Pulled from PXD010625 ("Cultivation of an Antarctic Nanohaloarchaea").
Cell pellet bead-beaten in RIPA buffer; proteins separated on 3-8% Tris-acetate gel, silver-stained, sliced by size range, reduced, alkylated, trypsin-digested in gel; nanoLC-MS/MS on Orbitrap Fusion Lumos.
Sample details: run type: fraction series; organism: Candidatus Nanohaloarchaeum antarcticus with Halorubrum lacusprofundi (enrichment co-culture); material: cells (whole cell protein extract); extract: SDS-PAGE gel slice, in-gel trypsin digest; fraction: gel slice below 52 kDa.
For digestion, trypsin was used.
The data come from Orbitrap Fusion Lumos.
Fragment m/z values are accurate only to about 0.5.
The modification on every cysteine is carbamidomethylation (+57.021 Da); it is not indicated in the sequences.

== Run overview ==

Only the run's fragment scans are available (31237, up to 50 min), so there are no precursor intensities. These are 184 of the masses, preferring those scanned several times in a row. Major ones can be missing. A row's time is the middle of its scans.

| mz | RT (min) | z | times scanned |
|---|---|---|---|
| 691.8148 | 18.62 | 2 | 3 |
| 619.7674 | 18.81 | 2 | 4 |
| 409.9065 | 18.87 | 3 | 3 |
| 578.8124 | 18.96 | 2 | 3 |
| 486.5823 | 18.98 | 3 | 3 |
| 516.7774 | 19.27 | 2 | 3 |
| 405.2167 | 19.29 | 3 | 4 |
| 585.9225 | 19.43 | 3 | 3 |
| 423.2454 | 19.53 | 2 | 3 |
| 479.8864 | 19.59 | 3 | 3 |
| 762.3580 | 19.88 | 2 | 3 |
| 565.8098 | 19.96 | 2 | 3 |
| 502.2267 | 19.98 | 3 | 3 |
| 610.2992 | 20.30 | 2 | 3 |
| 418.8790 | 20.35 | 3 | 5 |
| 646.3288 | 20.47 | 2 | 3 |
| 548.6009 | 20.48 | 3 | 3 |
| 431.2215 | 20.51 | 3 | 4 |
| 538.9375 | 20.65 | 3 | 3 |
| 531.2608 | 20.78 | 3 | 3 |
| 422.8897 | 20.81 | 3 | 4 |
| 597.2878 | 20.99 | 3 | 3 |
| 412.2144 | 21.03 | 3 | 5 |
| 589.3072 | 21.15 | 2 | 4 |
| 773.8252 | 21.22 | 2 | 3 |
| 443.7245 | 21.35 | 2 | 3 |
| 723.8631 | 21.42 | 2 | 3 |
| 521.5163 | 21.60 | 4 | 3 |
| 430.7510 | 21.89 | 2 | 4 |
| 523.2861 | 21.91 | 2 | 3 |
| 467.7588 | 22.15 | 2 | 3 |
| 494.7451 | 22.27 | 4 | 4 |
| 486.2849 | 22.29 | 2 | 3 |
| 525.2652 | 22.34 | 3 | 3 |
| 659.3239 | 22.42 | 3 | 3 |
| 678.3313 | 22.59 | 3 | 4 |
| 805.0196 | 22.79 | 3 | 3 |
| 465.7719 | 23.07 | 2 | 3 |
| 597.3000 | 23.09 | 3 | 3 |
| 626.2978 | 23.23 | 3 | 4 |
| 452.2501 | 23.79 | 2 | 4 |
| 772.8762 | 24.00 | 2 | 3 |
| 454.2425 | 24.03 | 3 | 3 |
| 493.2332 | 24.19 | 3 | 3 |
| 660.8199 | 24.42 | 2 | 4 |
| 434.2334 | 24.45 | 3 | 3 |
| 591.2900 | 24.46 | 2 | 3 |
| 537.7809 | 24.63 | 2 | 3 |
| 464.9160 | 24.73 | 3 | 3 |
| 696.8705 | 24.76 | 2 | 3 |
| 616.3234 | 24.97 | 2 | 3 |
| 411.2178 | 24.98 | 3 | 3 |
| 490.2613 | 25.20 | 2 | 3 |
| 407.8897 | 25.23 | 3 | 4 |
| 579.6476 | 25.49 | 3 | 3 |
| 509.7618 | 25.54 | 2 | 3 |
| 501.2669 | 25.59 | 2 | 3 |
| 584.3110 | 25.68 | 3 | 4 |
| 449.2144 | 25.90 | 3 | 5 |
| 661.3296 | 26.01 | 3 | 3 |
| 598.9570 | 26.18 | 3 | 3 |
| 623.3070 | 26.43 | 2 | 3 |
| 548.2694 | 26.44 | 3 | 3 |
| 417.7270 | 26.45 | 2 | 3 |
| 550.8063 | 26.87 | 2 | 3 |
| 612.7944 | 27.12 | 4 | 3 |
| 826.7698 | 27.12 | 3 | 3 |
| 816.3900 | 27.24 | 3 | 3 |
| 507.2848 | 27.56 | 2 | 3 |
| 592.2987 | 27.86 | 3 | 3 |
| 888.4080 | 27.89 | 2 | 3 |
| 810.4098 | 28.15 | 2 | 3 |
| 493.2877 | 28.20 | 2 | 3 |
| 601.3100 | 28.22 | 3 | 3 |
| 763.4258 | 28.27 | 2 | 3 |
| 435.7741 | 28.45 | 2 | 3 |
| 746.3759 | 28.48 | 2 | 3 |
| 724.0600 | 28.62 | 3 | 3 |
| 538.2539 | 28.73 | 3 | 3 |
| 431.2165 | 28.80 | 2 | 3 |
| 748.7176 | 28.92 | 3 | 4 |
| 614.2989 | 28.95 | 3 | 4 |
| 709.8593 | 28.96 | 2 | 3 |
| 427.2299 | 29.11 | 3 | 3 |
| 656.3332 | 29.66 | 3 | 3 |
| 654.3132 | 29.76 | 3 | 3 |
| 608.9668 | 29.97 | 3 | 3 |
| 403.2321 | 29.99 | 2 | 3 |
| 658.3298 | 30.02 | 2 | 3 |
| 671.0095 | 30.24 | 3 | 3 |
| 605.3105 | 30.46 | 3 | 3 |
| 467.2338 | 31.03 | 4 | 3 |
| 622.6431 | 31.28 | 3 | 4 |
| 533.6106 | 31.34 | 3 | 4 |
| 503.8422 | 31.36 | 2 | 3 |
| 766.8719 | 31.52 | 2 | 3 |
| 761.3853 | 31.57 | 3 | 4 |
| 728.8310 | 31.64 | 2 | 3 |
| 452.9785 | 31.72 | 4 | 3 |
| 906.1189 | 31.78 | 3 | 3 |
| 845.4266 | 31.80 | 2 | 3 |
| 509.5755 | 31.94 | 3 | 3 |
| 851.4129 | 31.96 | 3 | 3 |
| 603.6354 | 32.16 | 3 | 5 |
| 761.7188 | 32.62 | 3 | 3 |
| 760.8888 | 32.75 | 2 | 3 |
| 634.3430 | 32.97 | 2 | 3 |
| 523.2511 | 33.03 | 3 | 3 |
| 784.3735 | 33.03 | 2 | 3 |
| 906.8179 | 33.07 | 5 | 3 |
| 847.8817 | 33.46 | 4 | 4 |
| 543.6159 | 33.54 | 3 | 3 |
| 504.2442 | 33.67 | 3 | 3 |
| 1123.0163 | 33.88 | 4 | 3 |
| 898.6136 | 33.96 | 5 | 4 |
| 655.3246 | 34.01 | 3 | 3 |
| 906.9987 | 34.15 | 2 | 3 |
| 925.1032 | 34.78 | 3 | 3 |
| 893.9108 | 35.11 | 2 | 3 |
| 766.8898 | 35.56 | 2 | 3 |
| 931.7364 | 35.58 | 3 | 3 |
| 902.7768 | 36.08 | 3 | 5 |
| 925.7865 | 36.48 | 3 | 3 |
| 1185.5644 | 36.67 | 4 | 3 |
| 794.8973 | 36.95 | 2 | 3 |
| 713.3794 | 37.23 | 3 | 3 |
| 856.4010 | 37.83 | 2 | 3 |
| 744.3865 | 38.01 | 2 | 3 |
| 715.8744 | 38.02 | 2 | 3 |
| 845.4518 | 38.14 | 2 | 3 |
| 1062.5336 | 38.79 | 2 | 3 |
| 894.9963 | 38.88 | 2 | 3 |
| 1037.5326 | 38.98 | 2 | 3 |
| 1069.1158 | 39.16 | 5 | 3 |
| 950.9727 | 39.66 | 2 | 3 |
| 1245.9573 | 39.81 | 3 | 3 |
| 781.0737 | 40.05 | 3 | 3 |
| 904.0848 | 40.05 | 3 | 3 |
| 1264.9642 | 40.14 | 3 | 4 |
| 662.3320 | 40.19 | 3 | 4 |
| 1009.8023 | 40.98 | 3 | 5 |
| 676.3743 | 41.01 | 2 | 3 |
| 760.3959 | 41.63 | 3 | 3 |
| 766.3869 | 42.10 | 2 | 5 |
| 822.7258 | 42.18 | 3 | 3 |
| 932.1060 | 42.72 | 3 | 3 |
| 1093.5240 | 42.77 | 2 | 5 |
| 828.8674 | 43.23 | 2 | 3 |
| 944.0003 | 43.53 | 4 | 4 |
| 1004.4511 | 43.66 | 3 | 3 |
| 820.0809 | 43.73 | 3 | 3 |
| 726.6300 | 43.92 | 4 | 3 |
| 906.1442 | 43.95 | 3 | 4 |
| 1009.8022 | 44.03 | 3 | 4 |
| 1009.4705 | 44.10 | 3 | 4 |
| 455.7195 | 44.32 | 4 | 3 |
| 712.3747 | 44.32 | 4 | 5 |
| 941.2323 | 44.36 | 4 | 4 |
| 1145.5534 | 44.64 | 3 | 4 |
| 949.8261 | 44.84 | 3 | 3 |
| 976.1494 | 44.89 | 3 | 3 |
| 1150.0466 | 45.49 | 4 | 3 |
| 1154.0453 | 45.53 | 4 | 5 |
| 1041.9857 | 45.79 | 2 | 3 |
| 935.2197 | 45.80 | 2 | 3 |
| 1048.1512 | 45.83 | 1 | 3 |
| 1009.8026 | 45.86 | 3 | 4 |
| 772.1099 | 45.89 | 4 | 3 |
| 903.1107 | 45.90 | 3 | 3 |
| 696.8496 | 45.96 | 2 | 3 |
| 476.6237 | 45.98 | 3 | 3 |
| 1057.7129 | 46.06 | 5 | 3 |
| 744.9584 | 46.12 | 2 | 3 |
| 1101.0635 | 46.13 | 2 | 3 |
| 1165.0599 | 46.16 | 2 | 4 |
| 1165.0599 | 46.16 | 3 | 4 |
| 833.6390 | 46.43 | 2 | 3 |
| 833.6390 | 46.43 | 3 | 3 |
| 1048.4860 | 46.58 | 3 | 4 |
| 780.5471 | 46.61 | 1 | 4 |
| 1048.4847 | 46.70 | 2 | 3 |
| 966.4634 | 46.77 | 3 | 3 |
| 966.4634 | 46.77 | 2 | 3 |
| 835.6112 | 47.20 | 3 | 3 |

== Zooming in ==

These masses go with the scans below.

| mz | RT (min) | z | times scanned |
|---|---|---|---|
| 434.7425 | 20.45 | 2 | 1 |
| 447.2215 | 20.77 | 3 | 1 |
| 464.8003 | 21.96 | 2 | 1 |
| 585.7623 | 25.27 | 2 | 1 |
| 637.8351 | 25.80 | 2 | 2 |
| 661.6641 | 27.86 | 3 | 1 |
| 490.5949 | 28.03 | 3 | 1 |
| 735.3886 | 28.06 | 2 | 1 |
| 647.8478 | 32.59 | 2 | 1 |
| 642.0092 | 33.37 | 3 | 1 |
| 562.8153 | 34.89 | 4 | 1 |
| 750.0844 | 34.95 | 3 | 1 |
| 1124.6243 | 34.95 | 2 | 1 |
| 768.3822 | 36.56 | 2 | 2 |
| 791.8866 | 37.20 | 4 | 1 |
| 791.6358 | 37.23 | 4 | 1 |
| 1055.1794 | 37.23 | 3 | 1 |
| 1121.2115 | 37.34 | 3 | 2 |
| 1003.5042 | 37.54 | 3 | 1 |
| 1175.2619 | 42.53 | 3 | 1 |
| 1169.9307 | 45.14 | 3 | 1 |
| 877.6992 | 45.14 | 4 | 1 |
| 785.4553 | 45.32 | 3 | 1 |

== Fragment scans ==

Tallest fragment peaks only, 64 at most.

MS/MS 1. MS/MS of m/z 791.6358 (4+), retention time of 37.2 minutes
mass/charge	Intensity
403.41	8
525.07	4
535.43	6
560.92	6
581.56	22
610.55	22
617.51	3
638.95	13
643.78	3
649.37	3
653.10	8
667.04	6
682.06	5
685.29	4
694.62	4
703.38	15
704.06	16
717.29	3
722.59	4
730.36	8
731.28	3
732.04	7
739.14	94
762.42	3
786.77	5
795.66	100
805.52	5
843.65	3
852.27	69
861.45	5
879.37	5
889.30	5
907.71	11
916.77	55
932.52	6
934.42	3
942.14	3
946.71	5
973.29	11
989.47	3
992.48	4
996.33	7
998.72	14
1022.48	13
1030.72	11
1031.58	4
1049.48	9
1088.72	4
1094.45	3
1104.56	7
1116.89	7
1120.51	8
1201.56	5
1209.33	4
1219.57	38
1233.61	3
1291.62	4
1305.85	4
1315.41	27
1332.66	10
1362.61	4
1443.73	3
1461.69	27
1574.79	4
Fragment assignments: 403.41 -> y7++; 535.43 -> b6; 581.56 -> y10++; 610.55 -> b13++; 638.95 -> y11++; 649.37 -> y6; 667.04 -> b14++; 703.38 -> y12++; 739.14 -> y13++; 795.66 -> y14++; 805.52 -> y7; 852.27 -> y15++; 861.45 -> b9; 907.71 -> y16-H2O++; 916.77 -> y16++; 932.52 -> b10; 973.29 -> y17++; 989.47 -> b11; 998.72 -> y28+++; 1022.48 -> y29+++; 1030.72 -> y18++; 1049.48 -> b21-H2O++; 1104.56 -> b12; 1116.89 -> y20++; 1201.56 -> b13-H2O; 1209.33 -> y22++; 1219.57 -> b13; 1315.41 -> y24++; 1332.66 -> b14; 1443.73 -> b15-H2O; 1461.69 -> b15; 1574.79 -> b16
Candidate: VAGIGHPDNAGDDLEILAEDIQDRTSNATR - 99%

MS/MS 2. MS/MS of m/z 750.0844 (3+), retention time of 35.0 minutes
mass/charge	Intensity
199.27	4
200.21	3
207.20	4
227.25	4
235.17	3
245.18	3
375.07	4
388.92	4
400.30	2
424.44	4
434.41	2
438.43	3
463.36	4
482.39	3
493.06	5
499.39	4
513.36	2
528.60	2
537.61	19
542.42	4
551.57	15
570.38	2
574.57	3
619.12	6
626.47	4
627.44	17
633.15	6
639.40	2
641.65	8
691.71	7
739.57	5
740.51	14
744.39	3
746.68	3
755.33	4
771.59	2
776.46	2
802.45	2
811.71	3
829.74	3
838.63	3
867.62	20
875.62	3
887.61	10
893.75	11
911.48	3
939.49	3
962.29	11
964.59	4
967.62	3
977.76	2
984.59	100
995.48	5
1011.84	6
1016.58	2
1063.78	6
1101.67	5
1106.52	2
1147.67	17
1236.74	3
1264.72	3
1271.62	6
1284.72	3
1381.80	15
Fragment assignments: 199.27 -> a2; 227.25 -> b2; 434.41 -> b7++; 463.36 -> b4; 493.06 -> y9++; 499.39 -> y4; 551.57 -> b9++; 570.38 -> y5; 574.57 -> y10++; 626.47 -> b5; 627.44 -> y6; 633.15 -> b10++; 739.57 -> b6; 740.51 -> y7; 811.71 -> b13++; 867.62 -> b7; 875.62 -> b15++; 887.61 -> y8; 893.75 -> y15++; 962.29 -> y16++; 964.59 -> b8; 967.62 -> y9-NH3; 984.59 -> y9; 1011.84 -> y17++; 1101.67 -> b9; 1147.67 -> y10; 1264.72 -> b10; 1284.72 -> y11; 1381.80 -> y12
Candidate: LIVHYLQPHYPFIGAPNLR - 99%

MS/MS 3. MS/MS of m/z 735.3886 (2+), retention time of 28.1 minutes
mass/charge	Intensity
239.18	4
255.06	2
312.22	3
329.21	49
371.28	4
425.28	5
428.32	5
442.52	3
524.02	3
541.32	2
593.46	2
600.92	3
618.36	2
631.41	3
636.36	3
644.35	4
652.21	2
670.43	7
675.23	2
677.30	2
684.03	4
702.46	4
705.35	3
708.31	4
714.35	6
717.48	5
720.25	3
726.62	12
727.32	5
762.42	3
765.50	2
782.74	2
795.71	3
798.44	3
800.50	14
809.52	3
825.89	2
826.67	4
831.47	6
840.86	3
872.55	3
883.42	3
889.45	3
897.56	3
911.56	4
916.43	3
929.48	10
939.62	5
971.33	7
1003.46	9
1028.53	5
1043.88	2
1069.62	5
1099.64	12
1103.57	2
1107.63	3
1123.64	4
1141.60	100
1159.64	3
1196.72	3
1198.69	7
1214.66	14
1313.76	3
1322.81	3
Fragment assignments: 239.18 -> b2-NH3; 312.22 -> y3-NH3; 329.21 -> y3; 371.28 -> b3; 425.28 -> b4-NH3; 644.35 -> y6; 670.43 -> b6; 726.62 -> prec-H2O++; 800.50 -> y8; 809.52 -> b8-NH3; 929.48 -> y9; 939.62 -> b9; 1028.53 -> y10; 1099.64 -> y11; 1123.64 -> b11-H2O; 1141.60 -> b11; 1196.72 -> y12-H2O; 1198.69 -> b12; 1214.66 -> y12
Candidate: VRDAVEGVLSDGPR - 99%

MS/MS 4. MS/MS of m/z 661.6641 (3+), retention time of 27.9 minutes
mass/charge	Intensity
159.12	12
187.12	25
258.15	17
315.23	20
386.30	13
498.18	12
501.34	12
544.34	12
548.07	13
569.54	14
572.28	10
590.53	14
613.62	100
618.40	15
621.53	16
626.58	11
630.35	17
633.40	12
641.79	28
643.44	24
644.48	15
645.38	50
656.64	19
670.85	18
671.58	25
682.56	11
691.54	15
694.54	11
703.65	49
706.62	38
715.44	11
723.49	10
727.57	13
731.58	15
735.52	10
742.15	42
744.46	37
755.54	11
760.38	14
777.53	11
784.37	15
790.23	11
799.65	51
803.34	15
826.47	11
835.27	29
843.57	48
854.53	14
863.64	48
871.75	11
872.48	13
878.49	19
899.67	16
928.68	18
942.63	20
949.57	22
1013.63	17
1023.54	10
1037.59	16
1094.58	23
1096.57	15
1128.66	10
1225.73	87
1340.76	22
Fragment assignments: 159.12 -> a2; 187.12 -> b2; 258.15 -> b3; 315.23 -> b4; 386.30 -> b5; 501.34 -> b6; 572.28 -> b7; 613.62 -> y12++; 643.44 -> b8; 645.38 -> y6; 670.85 -> y13++; 706.62 -> y14++; 742.15 -> y15++; 744.46 -> y7; 799.65 -> y16++; 835.27 -> y17++; 843.57 -> y8; 854.53 -> y18-H2O++; 863.64 -> y18++; 942.63 -> y9; 1013.63 -> y10; 1128.66 -> y11; 1225.73 -> y12; 1340.76 -> y13
Candidate: DAAGADAADPDAVVVGEGVRK - 99%

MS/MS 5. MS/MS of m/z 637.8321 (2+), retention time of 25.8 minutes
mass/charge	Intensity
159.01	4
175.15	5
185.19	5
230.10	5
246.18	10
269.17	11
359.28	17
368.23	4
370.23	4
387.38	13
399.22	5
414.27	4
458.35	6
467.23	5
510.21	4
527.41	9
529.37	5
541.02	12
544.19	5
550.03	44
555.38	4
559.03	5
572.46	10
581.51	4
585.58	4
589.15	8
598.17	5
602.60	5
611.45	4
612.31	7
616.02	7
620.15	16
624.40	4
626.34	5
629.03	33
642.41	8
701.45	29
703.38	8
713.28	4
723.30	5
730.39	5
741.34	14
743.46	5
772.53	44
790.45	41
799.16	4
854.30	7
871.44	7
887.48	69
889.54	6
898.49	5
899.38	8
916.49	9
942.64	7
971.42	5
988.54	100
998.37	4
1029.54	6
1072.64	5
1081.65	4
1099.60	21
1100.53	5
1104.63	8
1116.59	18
Fragment assignments: 159.01 -> b2; 246.18 -> y2; 269.17 -> b3-H2O; 359.28 -> y3; 370.23 -> b4-H2O; 458.35 -> y4; 550.03 -> y10-H2O++; 555.38 -> y5-NH3; 572.46 -> y5; 629.03 -> prec-H2O++; 701.45 -> y6; 703.38 -> b7; 772.53 -> y7; 887.48 -> y8; 898.49 -> b9-H2O; 899.38 -> b9-NH3; 916.49 -> b9; 988.54 -> y9; 1029.54 -> b10; 1099.60 -> y10-NH3; 1116.59 -> y10
Candidate: GTQTDAENVIVK - 99%

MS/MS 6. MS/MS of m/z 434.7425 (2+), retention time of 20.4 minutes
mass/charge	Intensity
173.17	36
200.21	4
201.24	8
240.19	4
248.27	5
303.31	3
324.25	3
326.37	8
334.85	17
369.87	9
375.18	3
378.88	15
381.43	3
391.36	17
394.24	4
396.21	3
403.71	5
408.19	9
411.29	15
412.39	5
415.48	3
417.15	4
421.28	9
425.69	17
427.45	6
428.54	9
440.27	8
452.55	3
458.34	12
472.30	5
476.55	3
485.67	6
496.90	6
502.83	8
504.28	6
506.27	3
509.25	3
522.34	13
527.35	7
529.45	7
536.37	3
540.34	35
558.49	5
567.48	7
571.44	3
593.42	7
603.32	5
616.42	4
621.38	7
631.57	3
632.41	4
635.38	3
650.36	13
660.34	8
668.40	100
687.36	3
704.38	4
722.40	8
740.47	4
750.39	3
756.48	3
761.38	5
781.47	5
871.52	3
Fragment assignments: 173.17 -> a2; 201.24 -> b2; 248.27 -> y2; 334.85 -> y5++; 391.36 -> y6++; 394.24 -> y3-NH3; 411.29 -> y3; 412.39 -> y3 M+1; 425.69 -> prec-H2O++; 440.27 -> b4-H2O; 458.34 -> b4; 522.34 -> y4-H2O; 540.34 -> y4; 593.42 -> a5; 603.32 -> b5-H2O; 621.38 -> b5; 650.36 -> y5-H2O; 668.40 -> y5; 704.38 -> b6-H2O; 722.40 -> b6; 781.47 -> y6
Candidate: SLKEYTK - 99%

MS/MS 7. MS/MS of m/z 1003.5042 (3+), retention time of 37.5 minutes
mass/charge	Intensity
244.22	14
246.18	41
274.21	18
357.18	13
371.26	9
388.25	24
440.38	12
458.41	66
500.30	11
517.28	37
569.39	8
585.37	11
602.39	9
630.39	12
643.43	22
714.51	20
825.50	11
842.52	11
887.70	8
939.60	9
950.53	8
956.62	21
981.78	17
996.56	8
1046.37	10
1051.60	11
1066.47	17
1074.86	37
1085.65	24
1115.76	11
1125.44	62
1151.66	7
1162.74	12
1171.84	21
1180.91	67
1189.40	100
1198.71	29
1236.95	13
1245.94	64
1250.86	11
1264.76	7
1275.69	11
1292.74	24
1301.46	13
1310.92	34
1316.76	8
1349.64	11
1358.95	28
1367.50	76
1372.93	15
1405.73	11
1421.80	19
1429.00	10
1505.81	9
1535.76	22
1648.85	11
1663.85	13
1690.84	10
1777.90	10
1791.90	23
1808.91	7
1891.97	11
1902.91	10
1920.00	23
Fragment assignments: 246.18 -> a2; 274.21 -> b2; 371.26 -> b3-NH3; 388.25 -> b3; 440.38 -> y4-H2O; 458.41 -> y4; 500.30 -> b4-NH3; 517.28 -> b4; 569.39 -> y5-NH3; 602.39 -> a5; 630.39 -> b5; 643.43 -> y6; 714.51 -> y7; 825.50 -> y8-NH3; 842.52 -> y8; 939.60 -> y9-NH3; 956.62 -> y9; 981.78 -> y17++; 1046.37 -> y18++; 1074.86 -> y19++; 1085.65 -> y10; 1125.44 -> y20++; 1189.40 -> y21++; 1198.71 -> y11; 1236.95 -> y22-H2O++; 1245.94 -> y22++; 1301.46 -> y23-H2O++; 1367.50 -> y24++; 1421.80 -> b25-H2O++; 1791.90 -> b15-NH3; 1808.91 -> b15
Candidate: CLNEIQTGEFAREFILENQAGQPTLK as its M+2 isotope - 90%; CLNEIQ[+0.9840]TGEFAREFILENQAGQPTLK as its M+1 isotope - 10%
Either deamidation, or the instrument picked a heavier isotope.

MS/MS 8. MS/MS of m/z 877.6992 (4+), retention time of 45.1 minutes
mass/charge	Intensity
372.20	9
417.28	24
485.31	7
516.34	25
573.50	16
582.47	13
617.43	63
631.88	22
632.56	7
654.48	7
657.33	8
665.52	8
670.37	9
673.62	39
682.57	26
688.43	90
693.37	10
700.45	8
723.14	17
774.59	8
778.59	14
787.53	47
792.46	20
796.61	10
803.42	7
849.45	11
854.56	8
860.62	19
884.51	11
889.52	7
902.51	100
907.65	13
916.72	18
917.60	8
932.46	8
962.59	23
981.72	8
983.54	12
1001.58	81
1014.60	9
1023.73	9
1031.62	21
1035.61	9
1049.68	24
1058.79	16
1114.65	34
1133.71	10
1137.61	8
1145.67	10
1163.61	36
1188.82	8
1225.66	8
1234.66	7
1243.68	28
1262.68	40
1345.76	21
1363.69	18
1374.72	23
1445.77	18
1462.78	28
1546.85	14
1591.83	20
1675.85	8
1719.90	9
Fragment assignments: 372.20 -> b4; 417.28 -> y3; 485.31 -> b5; 516.34 -> y4; 582.47 -> b12++; 617.43 -> y5; 631.88 -> b13++; 670.37 -> y6-H2O; 682.57 -> b14++; 688.43 -> y6; 693.37 -> b7; 787.53 -> y7; 792.46 -> b8; 796.61 -> b16++; 849.45 -> b9; 860.62 -> b17++; 884.51 -> y8-H2O; 902.51 -> y8; 962.59 -> b10; 981.72 -> b19++; 983.54 -> y9-H2O; 1001.58 -> y9; 1014.60 -> y18-H2O++; 1023.73 -> y18++; 1049.68 -> b11; 1058.79 -> b21-H2O++; 1114.65 -> y10; 1145.67 -> b12-H2O; 1163.61 -> b12; 1188.82 -> b23-H2O++; 1225.66 -> y11-H2O; 1234.66 -> a13; 1243.68 -> y11; 1262.68 -> b13; 1345.76 -> b14-H2O; 1363.69 -> b14; 1374.72 -> y12; 1445.77 -> y13; 1462.78 -> b15; 1546.85 -> y14; 1591.83 -> b16; 1675.85 -> y15; 1719.90 -> b17
Candidate: DAGQIAHVGLSNVTVEQLETAMEIVDVATVQNR - 99%

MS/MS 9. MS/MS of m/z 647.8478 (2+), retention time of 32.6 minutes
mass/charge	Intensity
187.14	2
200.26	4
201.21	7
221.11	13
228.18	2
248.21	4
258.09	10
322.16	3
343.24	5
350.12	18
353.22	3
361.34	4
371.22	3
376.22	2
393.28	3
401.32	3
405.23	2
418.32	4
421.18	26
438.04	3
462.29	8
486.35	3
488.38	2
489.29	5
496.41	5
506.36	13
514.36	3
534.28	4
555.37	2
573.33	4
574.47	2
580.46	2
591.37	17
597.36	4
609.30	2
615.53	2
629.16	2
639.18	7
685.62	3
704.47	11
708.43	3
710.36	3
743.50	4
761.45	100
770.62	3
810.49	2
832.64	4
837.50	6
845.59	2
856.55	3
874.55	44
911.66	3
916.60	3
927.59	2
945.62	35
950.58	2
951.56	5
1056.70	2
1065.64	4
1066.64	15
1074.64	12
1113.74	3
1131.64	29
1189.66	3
Fragment assignments: 221.11 -> b2; 248.21 -> y2; 322.16 -> a3; 343.24 -> y3-H2O; 350.12 -> b3; 361.34 -> y3; 393.28 -> a4; 421.18 -> b4; 462.29 -> y4; 506.36 -> a5; 534.28 -> b5; 591.37 -> y5; 704.47 -> y6; 743.50 -> y7-H2O; 761.45 -> y7; 856.55 -> y8-H2O; 874.55 -> y8; 927.59 -> y9-H2O; 945.62 -> y9; 1056.70 -> y10-H2O; 1074.64 -> y10; 1131.64 -> y11
Candidate: YGEAIGIETLTK - 99%

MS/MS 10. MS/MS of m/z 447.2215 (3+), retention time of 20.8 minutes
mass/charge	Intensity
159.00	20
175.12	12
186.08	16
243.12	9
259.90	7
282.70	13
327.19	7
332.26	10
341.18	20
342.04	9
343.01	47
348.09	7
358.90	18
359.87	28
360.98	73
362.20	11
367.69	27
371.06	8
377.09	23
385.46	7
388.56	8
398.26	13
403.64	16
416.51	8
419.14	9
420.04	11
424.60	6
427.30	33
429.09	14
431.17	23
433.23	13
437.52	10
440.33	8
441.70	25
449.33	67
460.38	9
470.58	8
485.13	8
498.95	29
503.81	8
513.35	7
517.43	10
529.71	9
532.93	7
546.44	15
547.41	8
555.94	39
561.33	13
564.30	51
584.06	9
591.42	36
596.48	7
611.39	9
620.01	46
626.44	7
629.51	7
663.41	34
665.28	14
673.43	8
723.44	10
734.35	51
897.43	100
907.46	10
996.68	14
Fragment assignments: 159.00 -> b2; 175.12 -> y1; 282.70 -> y4++; 332.26 -> y5++; 358.90 -> y6-H2O++; 367.69 -> y6++; 371.06 -> y9+++; 427.30 -> y3; 440.33 -> y7-H2O++; 449.33 -> y7++; 498.95 -> y8++; 555.94 -> y9++; 564.30 -> y4; 591.42 -> y10++; 620.01 -> y11++; 663.41 -> y5; 734.35 -> y6; 897.43 -> y7; 996.68 -> y8
Candidate: TGANVYAVHHDR - 99%

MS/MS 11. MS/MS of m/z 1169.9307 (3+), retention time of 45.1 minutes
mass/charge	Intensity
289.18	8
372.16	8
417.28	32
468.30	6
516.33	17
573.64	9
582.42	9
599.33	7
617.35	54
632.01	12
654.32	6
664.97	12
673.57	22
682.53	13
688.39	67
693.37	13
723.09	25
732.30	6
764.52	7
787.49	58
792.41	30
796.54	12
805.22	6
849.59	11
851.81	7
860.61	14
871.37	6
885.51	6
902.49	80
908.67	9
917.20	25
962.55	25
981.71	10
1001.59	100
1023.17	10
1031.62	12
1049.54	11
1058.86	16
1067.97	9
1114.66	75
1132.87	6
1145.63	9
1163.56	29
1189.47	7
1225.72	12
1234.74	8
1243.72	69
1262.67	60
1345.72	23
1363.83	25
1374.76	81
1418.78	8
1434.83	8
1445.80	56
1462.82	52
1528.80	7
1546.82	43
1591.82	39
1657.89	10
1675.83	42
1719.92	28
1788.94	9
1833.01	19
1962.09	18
Same neutral mass as scan 8, at another charge and at about the same time. Shared peaks include scan 8's y8, y9, y10, y11, y12, y13, y14 and y15.
Fragment assignments: 289.18 -> y2; 372.16 -> b4; 417.28 -> y3; 468.30 -> b5-NH3; 516.33 -> y4; 582.42 -> b12++; 599.33 -> y5-H2O; 617.35 -> y5; 632.01 -> b13++; 673.57 -> b14-H2O++; 682.53 -> b14++; 688.39 -> y6; 693.37 -> b7; 732.30 -> b15++; 764.52 -> a8; 787.49 -> y7; 792.41 -> b8; 796.54 -> b16++; 849.59 -> b9; 860.61 -> b17++; 885.51 -> y8-NH3; 902.49 -> y8; 917.20 -> b18++; 962.55 -> b10; 981.71 -> b19++; 1001.59 -> y9; 1023.17 -> b20-H2O++; 1031.62 -> b11-H2O; 1049.54 -> b11; 1058.86 -> b21-H2O++; 1067.97 -> b21++; 1114.66 -> y10; 1145.63 -> b12-H2O; 1163.56 -> b12; 1225.72 -> y11-H2O; 1234.74 -> a13; 1243.72 -> y11; 1262.67 -> b13; 1345.72 -> b14-H2O; 1363.83 -> b14; 1374.76 -> y12; 1434.83 -> a15; 1445.80 -> y13; 1462.82 -> b15; 1528.80 -> y14-H2O; 1546.82 -> y14; 1591.82 -> b16; 1657.89 -> y15-H2O; 1675.83 -> y15; 1719.92 -> b17; 1788.94 -> y16; 1833.01 -> b18; 1962.09 -> b19
Candidate: DAGQIAHVGLSNVTVEQLETAMEIVDVATVQNR - 99%

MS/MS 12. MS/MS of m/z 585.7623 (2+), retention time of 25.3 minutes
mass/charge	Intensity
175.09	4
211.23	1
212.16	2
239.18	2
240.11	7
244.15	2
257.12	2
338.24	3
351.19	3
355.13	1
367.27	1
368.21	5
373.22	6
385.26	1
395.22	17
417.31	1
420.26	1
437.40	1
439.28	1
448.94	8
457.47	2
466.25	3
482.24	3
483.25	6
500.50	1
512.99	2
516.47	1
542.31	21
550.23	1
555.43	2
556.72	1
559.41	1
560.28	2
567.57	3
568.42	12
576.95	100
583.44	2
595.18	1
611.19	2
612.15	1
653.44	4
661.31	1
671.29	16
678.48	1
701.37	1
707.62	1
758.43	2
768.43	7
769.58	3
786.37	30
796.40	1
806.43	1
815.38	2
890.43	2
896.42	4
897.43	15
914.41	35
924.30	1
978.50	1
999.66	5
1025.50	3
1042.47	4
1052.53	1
Fragment assignments: 175.09 -> y1; 239.18 -> b2-H2O; 240.11 -> b2-NH3; 257.12 -> b2; 338.24 -> y2; 368.21 -> b3-NH3; 395.22 -> y3; 482.24 -> b4-H2O; 483.25 -> b4-NH3; 542.31 -> y4; 576.95 -> prec-H2O++; 611.19 -> b5-H2O; 653.44 -> y5-H2O; 671.29 -> y5; 758.43 -> b6-H2O; 768.43 -> y6-H2O; 769.58 -> y6-H2O M+1; 786.37 -> y6; 896.42 -> y7-H2O; 897.43 -> y7-NH3; 914.41 -> y7; 1025.50 -> y8-NH3; 1042.47 -> y8
Candidate: QQQDEFGYR - 99%

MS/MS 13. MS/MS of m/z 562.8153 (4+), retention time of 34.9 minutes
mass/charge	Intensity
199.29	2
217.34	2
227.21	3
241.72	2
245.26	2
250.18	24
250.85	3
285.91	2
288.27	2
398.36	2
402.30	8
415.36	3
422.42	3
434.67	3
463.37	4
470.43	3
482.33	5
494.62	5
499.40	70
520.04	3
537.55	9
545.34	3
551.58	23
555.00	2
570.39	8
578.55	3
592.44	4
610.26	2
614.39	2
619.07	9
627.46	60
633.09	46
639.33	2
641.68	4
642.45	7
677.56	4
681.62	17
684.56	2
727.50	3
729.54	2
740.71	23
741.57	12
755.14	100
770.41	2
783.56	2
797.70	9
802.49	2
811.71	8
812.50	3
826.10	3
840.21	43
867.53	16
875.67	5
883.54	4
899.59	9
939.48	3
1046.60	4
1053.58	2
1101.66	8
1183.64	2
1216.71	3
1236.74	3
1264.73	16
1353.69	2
Same neutral mass as scan 2, in a different charge state and at about the same time. Recurring here: that scan's b9++, b10, b10++, b13++, b15++, y4, y5 and y6.
Fragment assignments: 199.29 -> a2; 227.21 -> b2; 250.18 -> y4++; 285.91 -> y5++; 288.27 -> y2; 402.30 -> y3; 463.37 -> b4; 482.33 -> y4-NH3; 499.40 -> y4; 551.58 -> b9++; 570.39 -> y5; 627.46 -> y6; 633.09 -> b10++; 681.62 -> b11++; 755.14 -> b12++; 811.71 -> b13++; 840.21 -> b14++; 867.53 -> b7; 875.67 -> b15++; 1101.66 -> b9; 1264.73 -> b10
Candidate: LIVHYLQPHYPFIGAPNLR - 99%

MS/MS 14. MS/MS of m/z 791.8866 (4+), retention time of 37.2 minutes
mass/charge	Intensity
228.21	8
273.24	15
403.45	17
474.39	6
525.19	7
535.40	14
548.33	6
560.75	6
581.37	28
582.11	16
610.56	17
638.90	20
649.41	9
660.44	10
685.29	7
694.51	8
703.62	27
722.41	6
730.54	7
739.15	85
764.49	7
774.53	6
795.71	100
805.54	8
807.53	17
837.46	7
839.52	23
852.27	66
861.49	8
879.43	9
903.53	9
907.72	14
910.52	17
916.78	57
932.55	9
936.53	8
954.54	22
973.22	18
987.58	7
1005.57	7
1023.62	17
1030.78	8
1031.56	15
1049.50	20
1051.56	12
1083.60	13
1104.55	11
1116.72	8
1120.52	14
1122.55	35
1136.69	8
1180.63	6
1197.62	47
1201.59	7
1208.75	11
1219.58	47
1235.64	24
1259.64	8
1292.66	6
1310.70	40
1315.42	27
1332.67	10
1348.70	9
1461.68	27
Fragment assignments: 228.21 -> b3; 403.45 -> y7++; 535.40 -> b6; 548.33 -> y5; 581.37 -> y10++; 610.56 -> b13++; 638.90 -> y11++; 649.41 -> y6; 703.62 -> y12++; 722.41 -> b15-H2O++; 739.15 -> y13++; 795.71 -> y14++; 805.54 -> y7; 852.27 -> y15++; 861.49 -> b9; 903.53 -> y8-NH3; 916.78 -> y16++; 932.55 -> b10; 973.22 -> y17++; 1030.78 -> y18++; 1031.56 -> y9-NH3; 1049.50 -> b21-H2O++; 1104.55 -> b12; 1116.72 -> y20++; 1122.55 -> b22++; 1201.59 -> b13-H2O; 1219.58 -> b13; 1259.64 -> y11-NH3; 1315.42 -> y24++; 1332.67 -> b14; 1461.68 -> b15
Candidate: VAGIGHPDNAGDDLEILAEDIQDRTSNATR as its M+1 isotope - 98%

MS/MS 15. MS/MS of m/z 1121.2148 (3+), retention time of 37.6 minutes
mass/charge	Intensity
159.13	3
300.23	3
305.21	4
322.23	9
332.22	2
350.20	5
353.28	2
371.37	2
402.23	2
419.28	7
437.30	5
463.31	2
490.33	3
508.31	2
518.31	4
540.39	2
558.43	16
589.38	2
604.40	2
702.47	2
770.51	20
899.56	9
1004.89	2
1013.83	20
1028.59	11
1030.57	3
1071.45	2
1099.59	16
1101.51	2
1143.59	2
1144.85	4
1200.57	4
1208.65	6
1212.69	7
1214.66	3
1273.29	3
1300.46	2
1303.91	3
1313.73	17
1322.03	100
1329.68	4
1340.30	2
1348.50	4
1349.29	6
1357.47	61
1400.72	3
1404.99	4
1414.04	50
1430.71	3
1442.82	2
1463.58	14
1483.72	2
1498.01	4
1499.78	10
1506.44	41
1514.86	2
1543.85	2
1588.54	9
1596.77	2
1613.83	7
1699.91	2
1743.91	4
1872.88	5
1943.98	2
Fragment assignments: 322.23 -> a2; 332.22 -> b2-H2O; 350.20 -> b2; 419.28 -> b3-H2O; 437.30 -> b3; 518.31 -> b4-H2O; 540.39 -> y5-H2O; 558.43 -> y5; 702.47 -> b6-H2O; 770.51 -> y7; 899.56 -> y8; 1013.83 -> y18++; 1028.59 -> y9; 1099.59 -> y10; 1144.85 -> y20++; 1208.65 -> y21++; 1212.69 -> y11; 1273.29 -> y22++; 1313.73 -> y12; 1322.03 -> y23++; 1357.47 -> y24++; 1404.99 -> y25-H2O++; 1414.04 -> y25++; 1442.82 -> y13; 1463.58 -> y26++; 1498.01 -> y27-H2O++; 1499.78 -> y14; 1506.44 -> y27++; 1588.54 -> y28++
Candidate: WYSVLAPEQFDRQELGETLAEEPDQVVGR - 99%

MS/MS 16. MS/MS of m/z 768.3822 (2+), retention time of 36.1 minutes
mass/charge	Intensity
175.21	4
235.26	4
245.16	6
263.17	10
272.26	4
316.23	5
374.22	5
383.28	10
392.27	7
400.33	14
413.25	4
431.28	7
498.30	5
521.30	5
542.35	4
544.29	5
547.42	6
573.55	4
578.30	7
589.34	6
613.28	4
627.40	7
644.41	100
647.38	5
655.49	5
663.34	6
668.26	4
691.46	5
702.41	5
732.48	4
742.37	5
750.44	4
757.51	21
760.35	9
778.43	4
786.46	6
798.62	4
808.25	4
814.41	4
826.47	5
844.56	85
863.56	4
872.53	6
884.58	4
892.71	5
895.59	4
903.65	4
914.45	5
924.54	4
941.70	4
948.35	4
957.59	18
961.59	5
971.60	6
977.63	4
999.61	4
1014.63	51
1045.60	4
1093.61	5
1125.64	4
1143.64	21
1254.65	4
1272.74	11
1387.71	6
Fragment assignments: 175.21 -> y1; 235.26 -> a2; 245.16 -> b2-H2O; 263.17 -> b2; 374.22 -> b3-H2O; 383.28 -> y3-NH3; 392.27 -> b3; 400.33 -> y3; 521.30 -> b4; 547.42 -> y4; 578.30 -> b5; 627.40 -> y5-NH3; 644.41 -> y5; 663.34 -> a6; 691.46 -> b6; 750.44 -> a7; 757.51 -> y6; 760.35 -> b7-H2O; 778.43 -> b7; 826.47 -> y7-H2O; 844.56 -> y7; 957.59 -> y8; 1014.63 -> y9; 1125.64 -> y10-H2O; 1143.64 -> y10; 1254.65 -> y11-H2O; 1272.74 -> y11; 1387.71 -> y12
Candidate: FDEEGISIPFPQR as its M+1 isotope - 99%

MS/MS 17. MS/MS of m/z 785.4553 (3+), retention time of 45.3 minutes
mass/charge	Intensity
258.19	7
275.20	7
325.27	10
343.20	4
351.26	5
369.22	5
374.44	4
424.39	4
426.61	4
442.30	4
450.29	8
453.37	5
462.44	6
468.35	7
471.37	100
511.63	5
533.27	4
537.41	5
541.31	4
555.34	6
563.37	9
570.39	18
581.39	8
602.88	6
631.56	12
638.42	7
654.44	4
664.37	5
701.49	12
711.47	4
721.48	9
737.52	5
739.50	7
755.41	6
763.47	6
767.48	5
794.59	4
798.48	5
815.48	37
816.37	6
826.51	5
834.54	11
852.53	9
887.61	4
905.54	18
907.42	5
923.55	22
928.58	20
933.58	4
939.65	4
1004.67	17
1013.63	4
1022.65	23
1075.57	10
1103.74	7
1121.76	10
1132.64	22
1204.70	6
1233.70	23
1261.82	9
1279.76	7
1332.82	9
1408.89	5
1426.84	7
Fragment assignments: 258.19 -> y2-NH3; 275.20 -> y2; 369.22 -> b4; 450.29 -> b5-H2O; 468.35 -> b5; 471.37 -> y4; 563.37 -> b6-H2O; 570.39 -> y5; 581.39 -> b6; 602.88 -> b13-H2O++; 631.56 -> b14-H2O++; 638.42 -> b7; 701.49 -> y6; 711.47 -> a8; 721.48 -> b8-H2O; 739.50 -> b8; 798.48 -> y7-NH3; 815.48 -> y7; 816.37 -> y7 M+1; 834.54 -> b9-H2O; 852.53 -> b9; 887.61 -> y17++; 905.54 -> b10-H2O; 923.55 -> b10; 928.58 -> y8; 933.58 -> b19-H2O++; 1004.67 -> b11-H2O; 1022.65 -> b11; 1075.57 -> y9; 1103.74 -> b12-H2O; 1121.76 -> b12; 1132.64 -> y10; 1233.70 -> y11; 1261.82 -> b14-H2O; 1279.76 -> b14; 1332.82 -> y12; 1408.89 -> b15-H2O; 1426.84 -> b15
Candidate: GPLTVLGTLAVVTGFINMVPVQK - 99%

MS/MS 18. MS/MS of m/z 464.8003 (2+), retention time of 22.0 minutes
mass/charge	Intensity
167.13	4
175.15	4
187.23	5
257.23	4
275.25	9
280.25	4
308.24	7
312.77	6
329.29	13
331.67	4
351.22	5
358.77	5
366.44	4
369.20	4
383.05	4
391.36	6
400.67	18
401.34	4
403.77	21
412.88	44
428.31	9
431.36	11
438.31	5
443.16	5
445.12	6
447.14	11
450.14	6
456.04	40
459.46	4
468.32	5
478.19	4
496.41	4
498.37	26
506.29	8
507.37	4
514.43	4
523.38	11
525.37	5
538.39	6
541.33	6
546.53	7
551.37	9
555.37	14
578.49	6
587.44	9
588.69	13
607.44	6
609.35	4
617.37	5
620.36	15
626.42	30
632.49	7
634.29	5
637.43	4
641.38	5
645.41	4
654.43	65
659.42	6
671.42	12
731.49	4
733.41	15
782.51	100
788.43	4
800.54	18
Fragment assignments: 257.23 -> y2-H2O; 275.25 -> y2; 431.36 -> y4; 456.04 -> prec-H2O++; 498.37 -> b4; 538.39 -> b5-NH3; 555.37 -> b5; 626.42 -> a6; 637.43 -> b6-NH3; 641.38 -> y6-H2O; 654.43 -> b6; 659.42 -> y6; 782.51 -> b7
Candidate: LRIDGVKK - 99%

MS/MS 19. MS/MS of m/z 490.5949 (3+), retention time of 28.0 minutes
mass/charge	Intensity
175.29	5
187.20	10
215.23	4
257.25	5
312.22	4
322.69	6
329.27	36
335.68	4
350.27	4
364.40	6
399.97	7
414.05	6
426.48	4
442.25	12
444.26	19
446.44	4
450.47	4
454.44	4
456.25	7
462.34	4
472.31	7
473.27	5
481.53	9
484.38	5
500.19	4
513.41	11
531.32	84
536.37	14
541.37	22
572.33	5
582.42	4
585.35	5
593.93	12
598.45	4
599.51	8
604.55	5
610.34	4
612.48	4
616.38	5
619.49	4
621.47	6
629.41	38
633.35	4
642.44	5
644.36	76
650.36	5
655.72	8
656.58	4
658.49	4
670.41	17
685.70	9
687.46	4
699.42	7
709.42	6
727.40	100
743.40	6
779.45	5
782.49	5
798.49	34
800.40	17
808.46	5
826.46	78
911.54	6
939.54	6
Same neutral mass as scan 3, in a different charge state and at about the same time. Recurring here: that scan's b6, b9, y3, y6 and y8.
Fragment assignments: 175.29 -> y1; 312.22 -> y3-NH3; 329.27 -> y3; 442.25 -> b4; 444.26 -> y4; 531.32 -> y5; 541.37 -> b5; 644.36 -> y6; 670.41 -> b6; 685.70 -> y13++; 709.42 -> b7-H2O; 727.40 -> b7; 743.40 -> y7; 782.49 -> y8-H2O; 800.40 -> y8; 808.46 -> b8-H2O; 826.46 -> b8; 939.54 -> b9
Candidate: VRDAVEGVLSDGPR - 99%

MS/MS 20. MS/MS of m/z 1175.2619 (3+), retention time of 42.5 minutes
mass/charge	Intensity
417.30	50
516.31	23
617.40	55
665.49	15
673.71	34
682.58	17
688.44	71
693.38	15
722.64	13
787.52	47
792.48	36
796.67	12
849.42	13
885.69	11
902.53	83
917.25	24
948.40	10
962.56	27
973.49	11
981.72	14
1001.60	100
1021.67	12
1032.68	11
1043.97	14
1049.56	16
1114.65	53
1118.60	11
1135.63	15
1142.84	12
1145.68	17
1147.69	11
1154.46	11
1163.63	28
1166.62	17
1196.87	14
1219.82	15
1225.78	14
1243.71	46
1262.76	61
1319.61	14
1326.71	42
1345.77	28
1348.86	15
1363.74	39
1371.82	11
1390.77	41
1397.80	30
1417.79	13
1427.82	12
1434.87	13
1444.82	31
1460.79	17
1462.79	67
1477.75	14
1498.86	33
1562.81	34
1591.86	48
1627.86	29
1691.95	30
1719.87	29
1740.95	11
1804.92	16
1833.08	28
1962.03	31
Compared with scan 11, this peptide measures about 15.99 Da heavier. Recurring here: scan 11's y4, y5, y6, y7, y8, y9, y10 and y11. Moved by the same mass: that scan's y12 to 1390.77, y14 to 1562.81, y15 to 1691.95, y16 to 1804.92.
Fragment assignments: 417.30 -> y3; 516.31 -> y4; 617.40 -> y5; 682.58 -> b14++; 688.44 -> y6; 693.38 -> b7; 787.52 -> y7; 792.48 -> b8; 796.67 -> b16++; 849.42 -> b9; 902.53 -> y8; 917.25 -> b18++; 962.56 -> b10; 981.72 -> b19++; 1001.60 -> y9; 1049.56 -> b11; 1114.65 -> y10; 1135.63 -> a12; 1145.68 -> b12-H2O; 1163.63 -> b12; 1196.87 -> b23-H2O++; 1225.78 -> y11-H2O; 1243.71 -> y11; 1345.77 -> b14-H2O; 1363.74 -> b14; 1390.77 -> y12; 1434.87 -> a15; 1444.82 -> b15-H2O or y13-NH3; 1462.79 -> b15; 1562.81 -> y14; 1591.86 -> b16; 1691.95 -> y15; 1719.87 -> b17; 1804.92 -> y16; 1833.08 -> b18; 1962.03 -> b19
Candidate: DAGQIAHVGLSNVTVEQLETAM[+15.9949]EIVDVATVQNR - 99%

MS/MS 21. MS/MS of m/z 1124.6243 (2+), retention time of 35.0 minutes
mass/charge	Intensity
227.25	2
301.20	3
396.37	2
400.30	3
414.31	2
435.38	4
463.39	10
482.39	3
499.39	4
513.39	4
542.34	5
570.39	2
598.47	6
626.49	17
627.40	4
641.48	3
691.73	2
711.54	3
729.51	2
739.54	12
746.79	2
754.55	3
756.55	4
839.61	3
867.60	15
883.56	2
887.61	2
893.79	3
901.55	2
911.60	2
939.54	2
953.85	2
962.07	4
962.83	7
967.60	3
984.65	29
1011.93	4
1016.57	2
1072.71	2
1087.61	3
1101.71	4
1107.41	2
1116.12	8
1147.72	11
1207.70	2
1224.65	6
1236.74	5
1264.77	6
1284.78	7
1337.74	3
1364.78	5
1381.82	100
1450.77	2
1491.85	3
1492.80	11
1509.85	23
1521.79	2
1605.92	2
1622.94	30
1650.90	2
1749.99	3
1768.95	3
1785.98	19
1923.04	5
Same neutral mass as scan 13, at another charge and at about the same time. Recurring here: that scan's b2, b4, b7, b9, b10, y4, y5 and y6.
Fragment assignments: 227.25 -> b2; 435.38 -> a4; 463.39 -> b4; 482.39 -> y4-NH3; 499.39 -> y4; 570.39 -> y5; 598.47 -> a5; 626.49 -> b5; 627.40 -> y6; 711.54 -> a6; 739.54 -> b6; 839.61 -> a7; 867.60 -> b7; 887.61 -> y8; 893.79 -> y15++; 962.07 -> y16++; 967.60 -> y9-NH3; 984.65 -> y9; 1101.71 -> b9; 1147.72 -> y10; 1236.74 -> a10; 1264.77 -> b10; 1284.78 -> y11; 1364.78 -> y12-NH3; 1381.82 -> y12; 1492.80 -> y13-NH3; 1509.85 -> y13; 1605.92 -> y14-NH3; 1622.94 -> y14; 1749.99 -> b15; 1768.95 -> y15-NH3; 1785.98 -> y15; 1923.04 -> y16
Candidate: LIVHYLQPHYPFIGAPNLR - 99%

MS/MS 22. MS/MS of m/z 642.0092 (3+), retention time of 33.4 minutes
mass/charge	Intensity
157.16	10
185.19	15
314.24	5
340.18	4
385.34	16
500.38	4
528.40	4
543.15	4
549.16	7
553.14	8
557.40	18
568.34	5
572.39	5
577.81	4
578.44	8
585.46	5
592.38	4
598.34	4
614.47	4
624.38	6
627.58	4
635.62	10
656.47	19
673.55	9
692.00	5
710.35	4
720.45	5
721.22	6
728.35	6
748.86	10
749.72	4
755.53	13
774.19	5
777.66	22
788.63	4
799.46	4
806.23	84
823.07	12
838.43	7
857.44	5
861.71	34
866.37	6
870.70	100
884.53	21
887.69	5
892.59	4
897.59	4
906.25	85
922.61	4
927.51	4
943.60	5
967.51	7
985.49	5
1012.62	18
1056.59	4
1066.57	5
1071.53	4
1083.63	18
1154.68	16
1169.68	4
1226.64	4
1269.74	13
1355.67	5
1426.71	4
Fragment assignments: 157.16 -> a2 or y1-H2O; 185.19 -> b2; 314.24 -> b3; 385.34 -> y3; 500.38 -> y4; 557.40 -> y5; 577.81 -> y11++; 585.46 -> b13++; 635.62 -> y12++; 656.47 -> y6; 692.00 -> y13++; 720.45 -> y14++; 748.86 -> y15++; 755.53 -> y7; 777.66 -> y16++; 806.23 -> y17++; 861.71 -> y18-H2O++; 870.70 -> y18++; 884.53 -> y8; 906.25 -> y19++; 1012.62 -> y9; 1083.63 -> y10; 1154.68 -> y11; 1169.68 -> b13; 1269.74 -> y12
Candidate: IAEGGGGLDAAKEVVGDLPR - 99%

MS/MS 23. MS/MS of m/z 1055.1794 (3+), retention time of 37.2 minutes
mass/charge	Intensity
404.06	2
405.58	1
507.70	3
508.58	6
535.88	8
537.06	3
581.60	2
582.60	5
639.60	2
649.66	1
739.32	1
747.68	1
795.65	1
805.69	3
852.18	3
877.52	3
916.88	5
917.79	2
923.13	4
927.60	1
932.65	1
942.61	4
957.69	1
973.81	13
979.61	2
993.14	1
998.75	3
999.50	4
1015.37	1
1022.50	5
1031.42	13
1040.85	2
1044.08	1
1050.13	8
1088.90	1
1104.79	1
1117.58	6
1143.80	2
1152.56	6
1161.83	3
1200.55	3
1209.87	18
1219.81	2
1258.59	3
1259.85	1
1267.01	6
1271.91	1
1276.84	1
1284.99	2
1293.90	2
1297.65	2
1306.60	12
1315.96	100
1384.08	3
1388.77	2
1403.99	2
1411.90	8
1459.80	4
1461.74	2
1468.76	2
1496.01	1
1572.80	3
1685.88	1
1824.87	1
Same neutral mass as scan 1, at another charge and at about the same time. Recurring here: that scan's b15, y10++, y15++ and y28+++.
Fragment assignments: 581.60 -> y10++; 852.18 -> y15++; 973.81 -> y27-H2O+++ or y27-NH3+++; 998.75 -> y28+++; 1031.42 -> y9-NH3; 1152.56 -> y21++; 1161.83 -> y10; 1306.60 -> y24-NH3++ or y24-H2O++; 1388.77 -> y12-NH3; 1461.74 -> b15; 1572.80 -> y14-NH3
Candidate: VAGIGHPDNAGDDLEILAEDIQDRTSNATR - 98%

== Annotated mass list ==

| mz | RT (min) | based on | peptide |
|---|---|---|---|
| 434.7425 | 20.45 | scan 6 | SLKEYTK |
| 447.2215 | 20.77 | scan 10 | TGANVYAVHHDR |
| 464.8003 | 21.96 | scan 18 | LRIDGVKK |
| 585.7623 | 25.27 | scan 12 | QQQDEFGYR |
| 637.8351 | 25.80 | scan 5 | GTQTDAENVIVK |
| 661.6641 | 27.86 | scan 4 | DAAGADAADPDAVVVGEGVRK |
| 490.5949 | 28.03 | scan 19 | VRDAVEGVLSDGPR |
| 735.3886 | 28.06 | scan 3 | VRDAVEGVLSDGPR |
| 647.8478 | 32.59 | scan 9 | YGEAIGIETLTK |
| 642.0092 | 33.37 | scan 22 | IAEGGGGLDAAKEVVGDLPR |
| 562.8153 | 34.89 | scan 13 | LIVHYLQPHYPFIGAPNLR |
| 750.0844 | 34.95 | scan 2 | LIVHYLQPHYPFIGAPNLR |
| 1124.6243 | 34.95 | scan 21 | LIVHYLQPHYPFIGAPNLR |
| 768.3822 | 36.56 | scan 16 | FDEEGISIPFPQR as its M+1 isotope |
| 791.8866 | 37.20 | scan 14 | VAGIGHPDNAGDDLEILAEDIQDRTSNATR as its M+1 isotope |
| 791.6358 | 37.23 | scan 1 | VAGIGHPDNAGDDLEILAEDIQDRTSNATR |
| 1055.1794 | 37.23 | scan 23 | VAGIGHPDNAGDDLEILAEDIQDRTSNATR |
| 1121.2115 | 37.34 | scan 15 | WYSVLAPEQFDRQELGETLAEEPDQVVGR |
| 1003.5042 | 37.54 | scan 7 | CLNEIQTGEFAREFILENQAGQPTLK as its M+2 isotope |
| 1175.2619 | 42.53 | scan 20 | DAGQIAHVGLSNVTVEQLETAM[+15.9949]EIVDVATVQNR |
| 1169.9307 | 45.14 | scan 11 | DAGQIAHVGLSNVTVEQLETAMEIVDVATVQNR |
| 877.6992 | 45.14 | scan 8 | DAGQIAHVGLSNVTVEQLETAMEIVDVATVQNR |
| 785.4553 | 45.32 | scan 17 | GPLTVLGTLAVVTGFINMVPVQK |